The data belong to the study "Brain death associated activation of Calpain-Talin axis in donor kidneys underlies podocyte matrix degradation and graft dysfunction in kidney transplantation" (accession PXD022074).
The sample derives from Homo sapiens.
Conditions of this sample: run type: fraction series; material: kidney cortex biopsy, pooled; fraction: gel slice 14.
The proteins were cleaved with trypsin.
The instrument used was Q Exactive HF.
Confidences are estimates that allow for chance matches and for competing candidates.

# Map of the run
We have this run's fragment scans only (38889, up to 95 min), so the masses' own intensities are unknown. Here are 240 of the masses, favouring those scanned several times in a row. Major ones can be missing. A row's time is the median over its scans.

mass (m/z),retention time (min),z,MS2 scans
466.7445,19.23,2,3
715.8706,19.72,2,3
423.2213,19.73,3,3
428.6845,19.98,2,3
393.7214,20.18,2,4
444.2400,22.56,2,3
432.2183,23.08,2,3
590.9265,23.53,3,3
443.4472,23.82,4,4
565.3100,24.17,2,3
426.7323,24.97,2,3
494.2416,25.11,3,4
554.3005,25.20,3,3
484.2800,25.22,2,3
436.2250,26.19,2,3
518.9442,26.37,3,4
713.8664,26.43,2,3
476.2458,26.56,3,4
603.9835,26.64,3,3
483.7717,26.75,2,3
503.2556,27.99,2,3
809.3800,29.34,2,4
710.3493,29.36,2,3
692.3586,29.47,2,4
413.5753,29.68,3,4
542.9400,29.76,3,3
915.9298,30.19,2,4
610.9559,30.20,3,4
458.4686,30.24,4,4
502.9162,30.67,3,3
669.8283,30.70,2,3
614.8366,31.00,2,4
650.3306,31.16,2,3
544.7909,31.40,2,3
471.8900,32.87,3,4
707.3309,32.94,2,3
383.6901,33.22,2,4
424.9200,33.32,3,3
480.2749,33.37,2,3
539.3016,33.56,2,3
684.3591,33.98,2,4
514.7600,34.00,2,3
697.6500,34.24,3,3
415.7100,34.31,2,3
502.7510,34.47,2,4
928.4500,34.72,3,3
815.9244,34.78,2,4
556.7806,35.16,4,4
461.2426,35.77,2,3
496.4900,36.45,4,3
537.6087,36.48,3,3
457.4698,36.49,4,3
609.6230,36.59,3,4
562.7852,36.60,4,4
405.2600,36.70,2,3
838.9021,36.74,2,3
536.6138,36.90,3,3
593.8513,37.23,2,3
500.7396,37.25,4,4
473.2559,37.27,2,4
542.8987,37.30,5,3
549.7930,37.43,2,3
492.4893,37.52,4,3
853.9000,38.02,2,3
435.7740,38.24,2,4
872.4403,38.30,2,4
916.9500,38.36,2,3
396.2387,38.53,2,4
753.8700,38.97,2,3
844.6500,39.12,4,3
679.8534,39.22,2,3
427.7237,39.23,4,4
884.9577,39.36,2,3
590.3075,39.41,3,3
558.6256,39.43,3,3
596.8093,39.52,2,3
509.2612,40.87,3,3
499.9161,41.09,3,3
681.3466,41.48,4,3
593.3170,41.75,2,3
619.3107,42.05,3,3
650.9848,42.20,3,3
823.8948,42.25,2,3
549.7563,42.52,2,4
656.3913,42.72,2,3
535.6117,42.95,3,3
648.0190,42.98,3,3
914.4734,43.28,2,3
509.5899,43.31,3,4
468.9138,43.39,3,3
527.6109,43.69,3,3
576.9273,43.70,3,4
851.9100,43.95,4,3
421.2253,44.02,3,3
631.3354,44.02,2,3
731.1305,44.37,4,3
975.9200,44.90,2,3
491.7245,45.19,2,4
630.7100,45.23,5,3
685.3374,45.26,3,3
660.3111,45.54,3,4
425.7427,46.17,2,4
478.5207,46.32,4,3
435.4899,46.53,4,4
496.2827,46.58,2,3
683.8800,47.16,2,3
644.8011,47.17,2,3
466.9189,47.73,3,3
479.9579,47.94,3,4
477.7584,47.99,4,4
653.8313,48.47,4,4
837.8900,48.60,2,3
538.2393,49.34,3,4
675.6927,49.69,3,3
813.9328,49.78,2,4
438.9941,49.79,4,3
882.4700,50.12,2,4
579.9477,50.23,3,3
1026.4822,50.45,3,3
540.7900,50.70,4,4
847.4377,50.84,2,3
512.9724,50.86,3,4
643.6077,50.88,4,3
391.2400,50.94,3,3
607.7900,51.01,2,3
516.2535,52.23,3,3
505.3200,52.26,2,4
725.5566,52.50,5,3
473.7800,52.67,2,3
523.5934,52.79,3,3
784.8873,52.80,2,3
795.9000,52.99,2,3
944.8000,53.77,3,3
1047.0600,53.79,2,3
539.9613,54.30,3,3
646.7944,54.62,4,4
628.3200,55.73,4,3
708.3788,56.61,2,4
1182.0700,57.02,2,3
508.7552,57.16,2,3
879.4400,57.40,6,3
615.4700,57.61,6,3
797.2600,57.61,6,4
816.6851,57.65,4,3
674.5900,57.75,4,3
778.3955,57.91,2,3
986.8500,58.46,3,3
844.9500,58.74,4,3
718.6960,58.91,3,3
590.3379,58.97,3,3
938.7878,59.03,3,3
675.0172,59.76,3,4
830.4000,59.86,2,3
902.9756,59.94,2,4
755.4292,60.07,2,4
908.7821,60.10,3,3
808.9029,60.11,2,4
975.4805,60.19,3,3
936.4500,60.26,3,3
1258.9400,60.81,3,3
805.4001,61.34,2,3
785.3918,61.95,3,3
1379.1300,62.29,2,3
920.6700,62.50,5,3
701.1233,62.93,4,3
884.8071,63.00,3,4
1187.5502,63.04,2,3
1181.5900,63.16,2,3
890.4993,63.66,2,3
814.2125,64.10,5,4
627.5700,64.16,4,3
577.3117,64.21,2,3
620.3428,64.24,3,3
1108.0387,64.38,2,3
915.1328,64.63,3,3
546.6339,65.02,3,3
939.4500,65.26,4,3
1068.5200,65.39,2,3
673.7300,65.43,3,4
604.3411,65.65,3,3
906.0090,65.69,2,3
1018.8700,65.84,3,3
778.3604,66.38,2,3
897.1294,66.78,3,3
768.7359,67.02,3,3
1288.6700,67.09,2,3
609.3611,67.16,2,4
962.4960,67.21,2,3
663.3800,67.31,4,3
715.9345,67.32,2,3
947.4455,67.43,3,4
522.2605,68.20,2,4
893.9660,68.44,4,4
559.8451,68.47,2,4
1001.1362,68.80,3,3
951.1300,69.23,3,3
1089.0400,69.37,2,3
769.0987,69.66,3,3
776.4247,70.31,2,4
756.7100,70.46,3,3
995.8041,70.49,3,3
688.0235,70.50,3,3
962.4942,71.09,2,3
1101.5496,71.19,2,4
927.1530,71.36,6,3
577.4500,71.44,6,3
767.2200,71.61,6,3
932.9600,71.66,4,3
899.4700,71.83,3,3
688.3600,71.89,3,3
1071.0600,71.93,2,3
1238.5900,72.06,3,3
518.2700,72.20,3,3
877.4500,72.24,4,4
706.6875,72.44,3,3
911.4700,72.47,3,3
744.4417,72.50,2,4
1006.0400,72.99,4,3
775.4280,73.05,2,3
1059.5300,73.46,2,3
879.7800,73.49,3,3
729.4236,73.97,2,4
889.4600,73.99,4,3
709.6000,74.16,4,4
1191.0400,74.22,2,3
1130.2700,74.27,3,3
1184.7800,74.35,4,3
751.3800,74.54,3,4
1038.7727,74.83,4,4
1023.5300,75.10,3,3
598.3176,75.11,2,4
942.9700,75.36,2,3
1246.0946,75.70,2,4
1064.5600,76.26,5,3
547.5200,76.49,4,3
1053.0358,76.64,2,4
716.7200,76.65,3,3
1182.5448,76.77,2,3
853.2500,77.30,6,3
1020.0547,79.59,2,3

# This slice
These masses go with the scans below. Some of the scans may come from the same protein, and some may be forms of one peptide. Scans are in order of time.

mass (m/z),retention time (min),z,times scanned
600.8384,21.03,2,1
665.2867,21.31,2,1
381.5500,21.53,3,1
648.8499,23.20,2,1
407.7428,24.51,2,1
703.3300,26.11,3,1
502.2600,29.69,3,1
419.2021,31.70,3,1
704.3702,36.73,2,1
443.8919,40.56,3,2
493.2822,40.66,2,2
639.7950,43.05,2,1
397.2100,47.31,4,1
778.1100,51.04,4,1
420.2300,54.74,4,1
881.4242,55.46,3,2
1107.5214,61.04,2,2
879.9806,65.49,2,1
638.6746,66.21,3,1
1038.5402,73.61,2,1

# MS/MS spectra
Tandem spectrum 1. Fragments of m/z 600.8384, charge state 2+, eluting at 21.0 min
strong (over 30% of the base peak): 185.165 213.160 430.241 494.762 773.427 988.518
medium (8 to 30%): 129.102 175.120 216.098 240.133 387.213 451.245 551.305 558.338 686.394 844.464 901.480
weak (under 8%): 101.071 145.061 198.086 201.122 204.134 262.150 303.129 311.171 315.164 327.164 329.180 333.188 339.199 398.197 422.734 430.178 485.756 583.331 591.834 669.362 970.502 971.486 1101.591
Proposed peptide: VLSGASQKPASR (prob. 0.99)
Protein: Pyruvate dehydrogenase E1 component subunit alpha, somatic form, mitochondrial (PDHA1, P08559)
Interpreted peaks: {"988.518": "y10", "185.165": "a2", "430.241": "y4", "494.762": "y10 2+", "773.427": "y7", "213.160": "b2", "558.338": "y5", "901.480": "y9", "551.305": "y11 2+", "216.098": "internal-SQ", "686.394": "y6", "451.245": "y9 2+", "175.120": "y1", "387.213": "y7 2+", "844.464": "y8", "422.734": "y8 2+", "485.756": "y10-H2O 2+", "145.061": "internal-SG", "971.486": "y10-NH3", "1101.591": "y11", "201.122": "internal-LS", "591.834": "prec-H2O 2+", "970.502": "y10-H2O", "198.086": "internal-SQ-H2O", "262.150": "y2", "303.129": "internal-SGAS", "329.180": "internal-LSGA", "333.188": "y3", "669.362": "y6-NH3", "101.071": "imm(Q)", "339.199": "b4-H2O"}

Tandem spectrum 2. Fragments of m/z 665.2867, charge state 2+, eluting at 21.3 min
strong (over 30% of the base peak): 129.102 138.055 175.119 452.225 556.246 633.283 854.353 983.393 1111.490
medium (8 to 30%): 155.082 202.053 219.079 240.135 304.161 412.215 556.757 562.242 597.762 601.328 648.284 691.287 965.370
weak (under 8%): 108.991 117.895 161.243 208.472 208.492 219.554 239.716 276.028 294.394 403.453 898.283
Proposed peptide: AM(+15.99)KEYEEEER (prob. 0.99)
Protein: Hsp90 co-chaperone Cdc37 (CDC37, Q16543)
Interpreted peaks: {"983.393": "y7", "854.353": "y6", "1111.490": "y8", "175.119": "y1", "633.283": "prec-CH4SO 2+", "556.246": "y8 2+", "304.161": "y2", "155.082": "b2-CH4SO", "562.242": "y4", "691.287": "y5", "412.215": "b4-CH4SO", "219.079": "b2", "965.370": "y7-H2O"}

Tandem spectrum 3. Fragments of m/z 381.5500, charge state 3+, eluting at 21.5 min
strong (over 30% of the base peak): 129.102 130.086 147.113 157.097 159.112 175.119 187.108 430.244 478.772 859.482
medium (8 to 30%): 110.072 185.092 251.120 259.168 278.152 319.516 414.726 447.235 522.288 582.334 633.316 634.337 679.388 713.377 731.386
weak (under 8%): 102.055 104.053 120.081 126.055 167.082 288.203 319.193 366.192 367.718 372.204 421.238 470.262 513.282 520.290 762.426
Proposed peptide: VSPPKRAEMK (prob. 0.99)
Protein: NADH dehydrogenase [ubiquinone] iron-sulfur protein 2, mitochondrial (NDUFS2, O75306)
Interpreted peaks: {"129.102": "y1-H2O", "859.482": "y7", "478.772": "y8 2+", "430.244": "y7 2+", "159.112": "a2", "157.097": "internal-SP-CO", "147.113": "y1", "130.086": "y1-NH3", "187.108": "b2", "278.152": "y2", "319.516": "y8 3+", "522.288": "y9 2+", "185.092": "internal-SP", "582.334": "internal-PKRAE", "634.337": "y5", "713.377": "internal-PKRAEM", "679.388": "internal-PPKRAE", "104.053": "imm(M)", "513.282": "y9-H2O 2+", "102.055": "imm(E)", "421.238": "y7-H2O 2+", "167.082": "internal-SP-H2O", "762.426": "y6", "470.262": "y8-NH3 2+"}

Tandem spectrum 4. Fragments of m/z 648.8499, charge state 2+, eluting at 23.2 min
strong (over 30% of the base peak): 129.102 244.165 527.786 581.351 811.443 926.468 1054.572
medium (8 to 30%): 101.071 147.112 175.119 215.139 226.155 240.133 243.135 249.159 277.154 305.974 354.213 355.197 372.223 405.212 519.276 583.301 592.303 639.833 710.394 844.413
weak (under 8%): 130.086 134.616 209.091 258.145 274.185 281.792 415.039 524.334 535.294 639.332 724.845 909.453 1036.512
Proposed peptide: IEKDTEGHLVR (prob. 0.99)
Protein: Na(+)/H(+) exchange regulatory cofactor NHE-RF3 (PDZK1, Q5T2W1)
Interpreted peaks: {"926.468": "y8", "527.786": "y9 2+", "811.443": "y7", "1054.572": "y9", "581.351": "y5", "175.119": "y1", "215.139": "a2", "240.133": "internal-EK-H2O", "710.394": "y6", "583.301": "y10-H2O 2+", "243.135": "b2", "519.276": "y9-NH3 2+", "592.303": "y10 2+", "274.185": "y2", "524.334": "y4", "258.145": "internal-EK"}

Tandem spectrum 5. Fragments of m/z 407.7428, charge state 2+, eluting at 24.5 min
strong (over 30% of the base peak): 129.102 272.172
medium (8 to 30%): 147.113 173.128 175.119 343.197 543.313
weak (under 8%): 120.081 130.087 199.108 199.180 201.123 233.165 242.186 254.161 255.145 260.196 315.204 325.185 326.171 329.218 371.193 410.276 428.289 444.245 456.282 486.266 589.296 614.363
Proposed peptide: SLKVDPR (prob. 0.99)
Protein: Hsp90 co-chaperone Cdc37 (CDC37, Q16543)
Interpreted peaks: {"272.172": "y2", "173.128": "a2", "175.119": "y1", "543.313": "b5", "343.197": "internal-KVD", "255.145": "y2-NH3", "614.363": "y5", "428.289": "b4", "410.276": "b4-H2O", "254.161": "y2-H2O", "201.123": "b2", "486.266": "y4", "242.186": "internal-LK", "456.282": "internal-LKVD", "329.218": "b3"}

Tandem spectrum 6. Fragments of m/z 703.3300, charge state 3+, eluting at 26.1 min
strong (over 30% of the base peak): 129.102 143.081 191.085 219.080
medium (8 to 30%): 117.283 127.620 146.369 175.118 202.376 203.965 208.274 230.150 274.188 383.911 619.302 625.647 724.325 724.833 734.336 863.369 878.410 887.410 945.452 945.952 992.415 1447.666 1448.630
Proposed peptide: SMVNTKPEKTEEDSEEVR (prob. 0.90)
Protein: Hsp90 co-chaperone Cdc37 (CDC37, Q16543)
Interpreted peaks: {"219.080": "b2", "191.085": "a2", "945.952": "y16 2+ iso1", "1447.666": "y12", "619.302": "y5", "724.833": "y12 2+ iso1", "724.325": "y12 2+", "230.150": "internal-TK", "887.410": "y15-NH3 2+", "945.452": "y16 2+", "863.369": "y7", "274.188": "y2", "175.118": "y1", "734.336": "y6", "992.415": "y8"}

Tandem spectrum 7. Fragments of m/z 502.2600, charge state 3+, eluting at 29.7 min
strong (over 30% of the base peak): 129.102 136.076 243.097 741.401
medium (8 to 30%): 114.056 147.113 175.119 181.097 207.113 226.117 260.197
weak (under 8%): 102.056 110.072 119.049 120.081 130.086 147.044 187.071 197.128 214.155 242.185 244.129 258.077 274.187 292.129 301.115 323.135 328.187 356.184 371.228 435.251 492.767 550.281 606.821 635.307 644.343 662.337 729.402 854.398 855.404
Proposed peptide: not identified

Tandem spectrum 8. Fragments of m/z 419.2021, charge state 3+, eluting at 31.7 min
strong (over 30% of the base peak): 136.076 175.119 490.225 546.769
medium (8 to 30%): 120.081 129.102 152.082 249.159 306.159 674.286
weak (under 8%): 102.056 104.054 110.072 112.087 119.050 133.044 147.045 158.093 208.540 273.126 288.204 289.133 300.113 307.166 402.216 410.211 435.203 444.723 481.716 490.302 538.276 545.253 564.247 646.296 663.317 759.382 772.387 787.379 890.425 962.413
Proposed peptide: YLC(+57.02)RVEEMR (prob. 0.99)
Protein: NADH dehydrogenase [ubiquinone] iron-sulfur protein 2, mitochondrial (NDUFS2, O75306)
Interpreted peaks: {"136.076": "imm(Y)", "490.225": "y7 2+", "546.769": "y8 2+", "175.119": "y1", "306.159": "y2", "249.159": "a2", "663.317": "y5", "158.093": "y1-NH3", "435.203": "y3", "564.247": "y4", "112.087": "imm(R-NH3)", "545.253": "internal-C(+57.02)RVE", "481.716": "y7-NH3 2+", "646.296": "y5-NH3", "962.413": "y7-NH3", "289.133": "y2-NH3", "410.211": "y6 2+", "104.054": "imm(M)", "133.044": "imm(C(cam))", "102.056": "imm(E)"}

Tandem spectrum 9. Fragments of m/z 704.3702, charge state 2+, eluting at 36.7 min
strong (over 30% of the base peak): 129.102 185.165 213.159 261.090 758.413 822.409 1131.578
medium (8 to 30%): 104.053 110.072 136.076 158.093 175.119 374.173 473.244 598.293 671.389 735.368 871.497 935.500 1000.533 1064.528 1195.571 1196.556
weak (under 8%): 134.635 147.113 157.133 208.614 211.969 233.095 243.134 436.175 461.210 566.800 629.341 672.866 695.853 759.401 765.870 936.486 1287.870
Proposed peptide: LVMELSGEM(+15.99)VRK (prob. 0.99)
Protein: NADH dehydrogenase [ubiquinone] iron-sulfur protein 2, mitochondrial (NDUFS2, O75306)
Interpreted peaks: {"185.165": "a2", "213.159": "b2", "822.409": "y7", "129.102": "y1-H2O", "261.090": "internal-ME", "1131.578": "y10-CH4SO", "758.413": "y7-CH4SO", "871.497": "y8-CH4SO", "473.244": "b4", "1000.533": "y9-CH4SO", "935.500": "y8", "1195.571": "y10", "598.293": "y10 2+", "735.368": "y6", "104.053": "imm(M)", "374.173": "internal-MEL", "1064.528": "y9", "233.095": "internal-ME-CO", "147.113": "y1", "243.134": "internal-EL", "695.853": "prec-NH3 2+"}

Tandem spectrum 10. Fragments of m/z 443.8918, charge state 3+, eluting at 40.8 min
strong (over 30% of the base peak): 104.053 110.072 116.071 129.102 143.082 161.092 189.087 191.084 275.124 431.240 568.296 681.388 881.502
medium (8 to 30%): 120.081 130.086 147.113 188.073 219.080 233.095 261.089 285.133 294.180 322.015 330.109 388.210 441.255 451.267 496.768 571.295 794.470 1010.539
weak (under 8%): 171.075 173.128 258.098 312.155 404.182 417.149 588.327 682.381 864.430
Proposed peptide: TSMESLIHHFK (prob. 0.99)
Protein: NADH dehydrogenase [ubiquinone] iron-sulfur protein 2, mitochondrial (NDUFS2, O75306)
Interpreted peaks: {"161.092": "a2", "431.240": "y3", "191.084": "internal-SM-CO", "568.296": "y4", "110.072": "imm(H)", "104.053": "imm(M)", "275.124": "internal-HH", "189.087": "b2", "881.502": "y7", "681.388": "y5", "129.102": "y1-H2O", "233.095": "internal-ME-CO", "1010.539": "y8", "285.133": "internal-HF", "261.089": "internal-ME", "294.180": "y2", "219.080": "internal-SM", "120.081": "imm(F)", "496.768": "y8-H2O 2+", "147.113": "y1", "130.086": "y1-NH3", "571.295": "y9 2+", "451.267": "internal-SLIH", "794.470": "y6", "388.210": "internal-IHH", "441.255": "y7 2+", "171.075": "b2-H2O"}

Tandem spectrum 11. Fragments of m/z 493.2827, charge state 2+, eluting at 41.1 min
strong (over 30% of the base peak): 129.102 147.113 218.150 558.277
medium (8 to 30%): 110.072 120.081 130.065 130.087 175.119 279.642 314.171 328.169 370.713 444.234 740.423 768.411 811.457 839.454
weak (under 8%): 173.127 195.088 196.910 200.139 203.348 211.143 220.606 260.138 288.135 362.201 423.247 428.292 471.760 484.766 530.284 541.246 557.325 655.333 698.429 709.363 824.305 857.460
Proposed peptide: GRSAWPLAK (prob. 0.95)
Protein: Cyclic nucleotide-gated channel alpha-3 (CNGA3, Q16281)
Interpreted peaks: {"558.277": "b5", "147.113": "y1", "129.102": "y1-H2O", "218.150": "y2", "130.087": "y1-NH3", "768.411": "b7", "839.454": "b8", "740.423": "a7", "811.457": "a8", "328.169": "b6 2+", "279.642": "b5 2+", "200.139": "y2-H2O", "484.766": "prec-NH3 2+", "530.284": "a5", "541.246": "b5-NH3", "655.333": "b6", "211.143": "internal-PL"}

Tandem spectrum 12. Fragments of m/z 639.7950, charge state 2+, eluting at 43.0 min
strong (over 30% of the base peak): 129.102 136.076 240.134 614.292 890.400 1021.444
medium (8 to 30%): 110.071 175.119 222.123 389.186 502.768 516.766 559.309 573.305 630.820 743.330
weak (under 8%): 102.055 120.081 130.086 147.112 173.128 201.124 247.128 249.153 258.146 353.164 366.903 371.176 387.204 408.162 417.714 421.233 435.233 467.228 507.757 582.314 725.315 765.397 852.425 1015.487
Proposed peptide: EKMFEFYER (prob. 0.99)
Protein: NADH dehydrogenase [ubiquinone] iron-sulfur protein 2, mitochondrial (NDUFS2, O75306)
Interpreted peaks: {"1021.444": "y7", "890.400": "y6", "240.134": "b2-H2O", "136.076": "imm(Y)", "614.292": "y4", "743.330": "y5", "175.119": "y1", "389.186": "b3", "102.055": "a1", "371.176": "b3-H2O", "258.146": "b2", "408.162": "internal-MFE", "120.081": "imm(F)", "467.228": "y3", "725.315": "y5-H2O"}

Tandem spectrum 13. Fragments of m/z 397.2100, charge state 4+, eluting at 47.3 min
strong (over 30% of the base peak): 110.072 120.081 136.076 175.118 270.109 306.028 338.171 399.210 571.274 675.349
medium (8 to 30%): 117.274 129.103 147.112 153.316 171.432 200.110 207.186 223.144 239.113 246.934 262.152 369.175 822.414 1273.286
Proposed peptide: unassigned

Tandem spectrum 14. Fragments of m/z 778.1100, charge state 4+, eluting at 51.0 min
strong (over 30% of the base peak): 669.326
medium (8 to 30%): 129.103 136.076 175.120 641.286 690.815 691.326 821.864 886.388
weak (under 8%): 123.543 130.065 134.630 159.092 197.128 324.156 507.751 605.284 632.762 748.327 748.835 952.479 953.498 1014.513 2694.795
Proposed peptide: KTQPYDVYDQVEFDVPVGSRGDC(+57.02)YDR isolated at M+1 (prob. 0.60); alternatively something unlisted (prob. 0.40)
Protein: NADH dehydrogenase [ubiquinone] iron-sulfur protein 2, mitochondrial (NDUFS2, O75306), if the peptide is right
Interpreted peaks: {"669.326": "b11 2+", "136.076": "imm(Y)", "886.388": "y15 2+", "641.286": "y11 2+", "821.864": "y14 2+", "175.120": "y1", "690.815": "y12 2+", "748.835": "y13 2+ iso1", "197.128": "internal-VP", "748.327": "y13 2+", "632.762": "y11-NH3 2+"}

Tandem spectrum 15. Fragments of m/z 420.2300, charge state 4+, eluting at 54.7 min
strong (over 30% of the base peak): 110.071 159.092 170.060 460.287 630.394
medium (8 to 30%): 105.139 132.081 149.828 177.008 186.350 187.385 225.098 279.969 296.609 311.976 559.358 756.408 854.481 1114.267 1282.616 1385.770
Proposed peptide: no peptide assigned

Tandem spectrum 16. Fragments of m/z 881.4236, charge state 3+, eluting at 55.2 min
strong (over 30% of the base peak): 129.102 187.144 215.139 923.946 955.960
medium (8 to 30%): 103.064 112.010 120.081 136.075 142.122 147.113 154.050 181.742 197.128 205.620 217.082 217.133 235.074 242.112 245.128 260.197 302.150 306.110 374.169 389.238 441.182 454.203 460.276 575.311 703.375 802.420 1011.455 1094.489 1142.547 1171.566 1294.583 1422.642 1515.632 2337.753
Proposed peptide: ITSGPFEPDLYKSEM(+15.99)EVQDAELK (prob. 0.99)
Protein: Proliferation-associated protein 2G4 (PA2G4, Q9UQ80)
Interpreted peaks: {"955.960": "y16 2+", "187.144": "a2", "129.102": "y1-H2O", "215.139": "b2", "245.128": "internal-PF", "217.133": "internal-PF-CO", "260.197": "y2", "147.113": "y1", "374.169": "internal-PFE", "1142.547": "y19 2+", "197.128": "b2-H2O", "460.276": "y4", "120.081": "imm(F)", "1294.583": "y11", "703.375": "y6", "136.075": "imm(Y)", "1011.455": "y17-H2O 2+", "217.082": "internal-SE", "575.311": "y5", "802.420": "y7", "389.238": "y3", "242.112": "internal-SGP", "302.150": "internal-GPF"}

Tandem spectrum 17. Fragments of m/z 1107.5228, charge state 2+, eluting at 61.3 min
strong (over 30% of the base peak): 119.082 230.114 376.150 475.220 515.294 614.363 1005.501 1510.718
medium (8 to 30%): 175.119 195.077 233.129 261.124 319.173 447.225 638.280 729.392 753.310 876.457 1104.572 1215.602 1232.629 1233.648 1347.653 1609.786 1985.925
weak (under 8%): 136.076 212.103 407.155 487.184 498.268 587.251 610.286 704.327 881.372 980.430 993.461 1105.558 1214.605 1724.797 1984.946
Proposed peptide: TQPYDVYDQVEFDVPVGSR (prob. 0.99)
Protein: NADH dehydrogenase [ubiquinone] iron-sulfur protein 2, mitochondrial (NDUFS2, O75306)
Interpreted peaks: {"515.294": "y5", "376.150": "internal-PYD", "614.363": "y6", "1005.501": "y9", "230.114": "b2", "1510.718": "y13", "475.220": "internal-PYDV", "1347.653": "y12", "233.129": "internal-PY-CO", "1104.572": "y10", "1232.629": "y11", "876.457": "y8", "753.310": "internal-PYDVYD", "729.392": "y7", "319.173": "y3", "261.124": "internal-PY", "1609.786": "y14", "1215.602": "y11-NH3", "175.119": "y1", "638.280": "internal-PYDVY", "1984.946": "y17", "136.076": "imm(Y)", "498.268": "y5-NH3", "587.251": "b5-H2O", "704.327": "b6", "407.155": "internal-YDQ", "212.103": "b2-H2O"}

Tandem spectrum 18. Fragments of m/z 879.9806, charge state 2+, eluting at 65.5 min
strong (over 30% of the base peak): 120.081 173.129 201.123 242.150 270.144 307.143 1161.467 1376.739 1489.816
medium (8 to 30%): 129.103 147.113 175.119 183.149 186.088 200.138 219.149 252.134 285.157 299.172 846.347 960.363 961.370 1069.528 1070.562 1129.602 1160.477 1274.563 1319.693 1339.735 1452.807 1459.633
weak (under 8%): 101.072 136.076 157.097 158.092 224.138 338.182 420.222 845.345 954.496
Proposed peptide: unidentified

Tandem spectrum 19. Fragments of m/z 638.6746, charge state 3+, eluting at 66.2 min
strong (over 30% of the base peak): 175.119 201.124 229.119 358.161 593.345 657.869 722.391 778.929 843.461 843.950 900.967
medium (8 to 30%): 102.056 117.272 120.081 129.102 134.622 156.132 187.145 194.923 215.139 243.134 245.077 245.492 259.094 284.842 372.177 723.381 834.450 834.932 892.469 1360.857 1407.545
Proposed peptide: LDELEELLTNNRIWR (prob. 0.99)
Protein: NADH dehydrogenase [ubiquinone] iron-sulfur protein 2, mitochondrial (NDUFS2, O75306)
Interpreted peaks: {"722.391": "y11 2+", "900.967": "y14 2+", "843.461": "y13 2+", "229.119": "b2", "593.345": "y9 2+", "657.869": "y10 2+", "778.929": "y12 2+", "201.124": "a2", "358.161": "b3", "175.119": "y1", "187.145": "internal-LT-CO", "834.450": "y13-H2O 2+", "372.177": "internal-ELE", "834.932": "y13-NH3 2+", "245.077": "internal-DE", "102.056": "imm(E)", "215.139": "internal-LT", "243.134": "internal-EL", "259.094": "internal-EE"}

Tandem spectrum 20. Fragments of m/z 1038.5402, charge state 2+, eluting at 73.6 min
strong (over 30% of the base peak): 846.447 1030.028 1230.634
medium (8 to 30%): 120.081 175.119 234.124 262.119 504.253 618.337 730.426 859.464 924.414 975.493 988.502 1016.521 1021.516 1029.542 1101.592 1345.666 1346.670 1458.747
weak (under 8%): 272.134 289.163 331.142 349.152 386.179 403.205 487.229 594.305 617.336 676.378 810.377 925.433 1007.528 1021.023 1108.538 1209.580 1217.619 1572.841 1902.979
Proposed peptide: NFSLRLDELEELLTNNR (prob. 0.99)
Protein: NADH dehydrogenase [ubiquinone] iron-sulfur protein 2, mitochondrial (NDUFS2, O75306)
Interpreted peaks: {"1030.028": "prec-NH3 2+", "846.447": "b7", "1230.634": "y10", "1029.542": "prec-H2O 2+", "175.119": "y1", "1346.670": "b11", "730.426": "y6", "262.119": "b2", "234.124": "a2", "859.464": "y7", "1458.747": "y12", "1101.592": "y9", "504.253": "y4", "120.081": "imm(F)", "618.337": "b5", "975.493": "b8", "1345.666": "y11", "988.502": "y8", "1217.619": "b10", "386.179": "y3-NH3", "487.229": "y4-NH3", "331.142": "b3-H2O", "272.134": "y2-NH3", "617.336": "y5", "1572.841": "b13", "349.152": "b3", "289.163": "y2", "403.205": "y3"}
Apparently also in the isolation window: AALPSHVVTMLDNFPTNLHPMSQLSAAVTALNSESNFAR/4 at m/z 1038.77, with b7 676.378, y7 810.377, y8 924.414, y10 1108.538, y11 1209.580

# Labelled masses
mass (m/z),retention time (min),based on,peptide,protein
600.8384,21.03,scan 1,VLSGASQKPASR,PDHA1
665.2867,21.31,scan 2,AM(+15.99)KEYEEEER,CDC37
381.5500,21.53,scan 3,VSPPKRAEMK,NDUFS2
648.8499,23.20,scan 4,IEKDTEGHLVR,PDZK1
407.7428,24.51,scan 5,SLKVDPR,CDC37
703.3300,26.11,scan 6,SMVNTKPEKTEEDSEEVR,CDC37
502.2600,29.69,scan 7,unknown,-
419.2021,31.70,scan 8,YLC(+57.02)RVEEMR,NDUFS2
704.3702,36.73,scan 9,LVMELSGEM(+15.99)VRK,NDUFS2
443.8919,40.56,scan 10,TSMESLIHHFK,NDUFS2
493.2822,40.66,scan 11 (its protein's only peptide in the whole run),GRSAWPLAK,CNGA3 (rests on one peptide)
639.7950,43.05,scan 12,EKMFEFYER,NDUFS2
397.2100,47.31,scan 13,unknown,-
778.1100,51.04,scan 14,KTQPYDVYDQVEFDVPVGSRGDC(+57.02)YDR isolated at M+1 (uncertain),"NDUFS2, if the peptide is right"
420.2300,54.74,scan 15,unknown,-
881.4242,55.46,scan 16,ITSGPFEPDLYKSEM(+15.99)EVQDAELK,PA2G4
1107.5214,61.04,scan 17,TQPYDVYDQVEFDVPVGSR,NDUFS2
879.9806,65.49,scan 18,unknown,-
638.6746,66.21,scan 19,LDELEELLTNNRIWR,NDUFS2
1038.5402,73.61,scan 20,NFSLRLDELEELLTNNR,NDUFS2

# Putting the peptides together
- Scans 2, 5 and 6: 3 peptides of Hsp90 co-chaperone Cdc37 (CDC37, Q16543). These scans cover residues 127-144, 225-231 and 274-283 of its 378 residues.
- Scans 3, 8, 9, 10, 12, 17, 19 and 20: 8 peptides of NADH dehydrogenase [ubiquinone] iron-sulfur protein 2, mitochondrial (NDUFS2, O75306). These scans cover residues 97-108, 208-216, 250-269, 305-323, 330-338 and 363-383 of its 463 residues. Scan 14 may belong here too.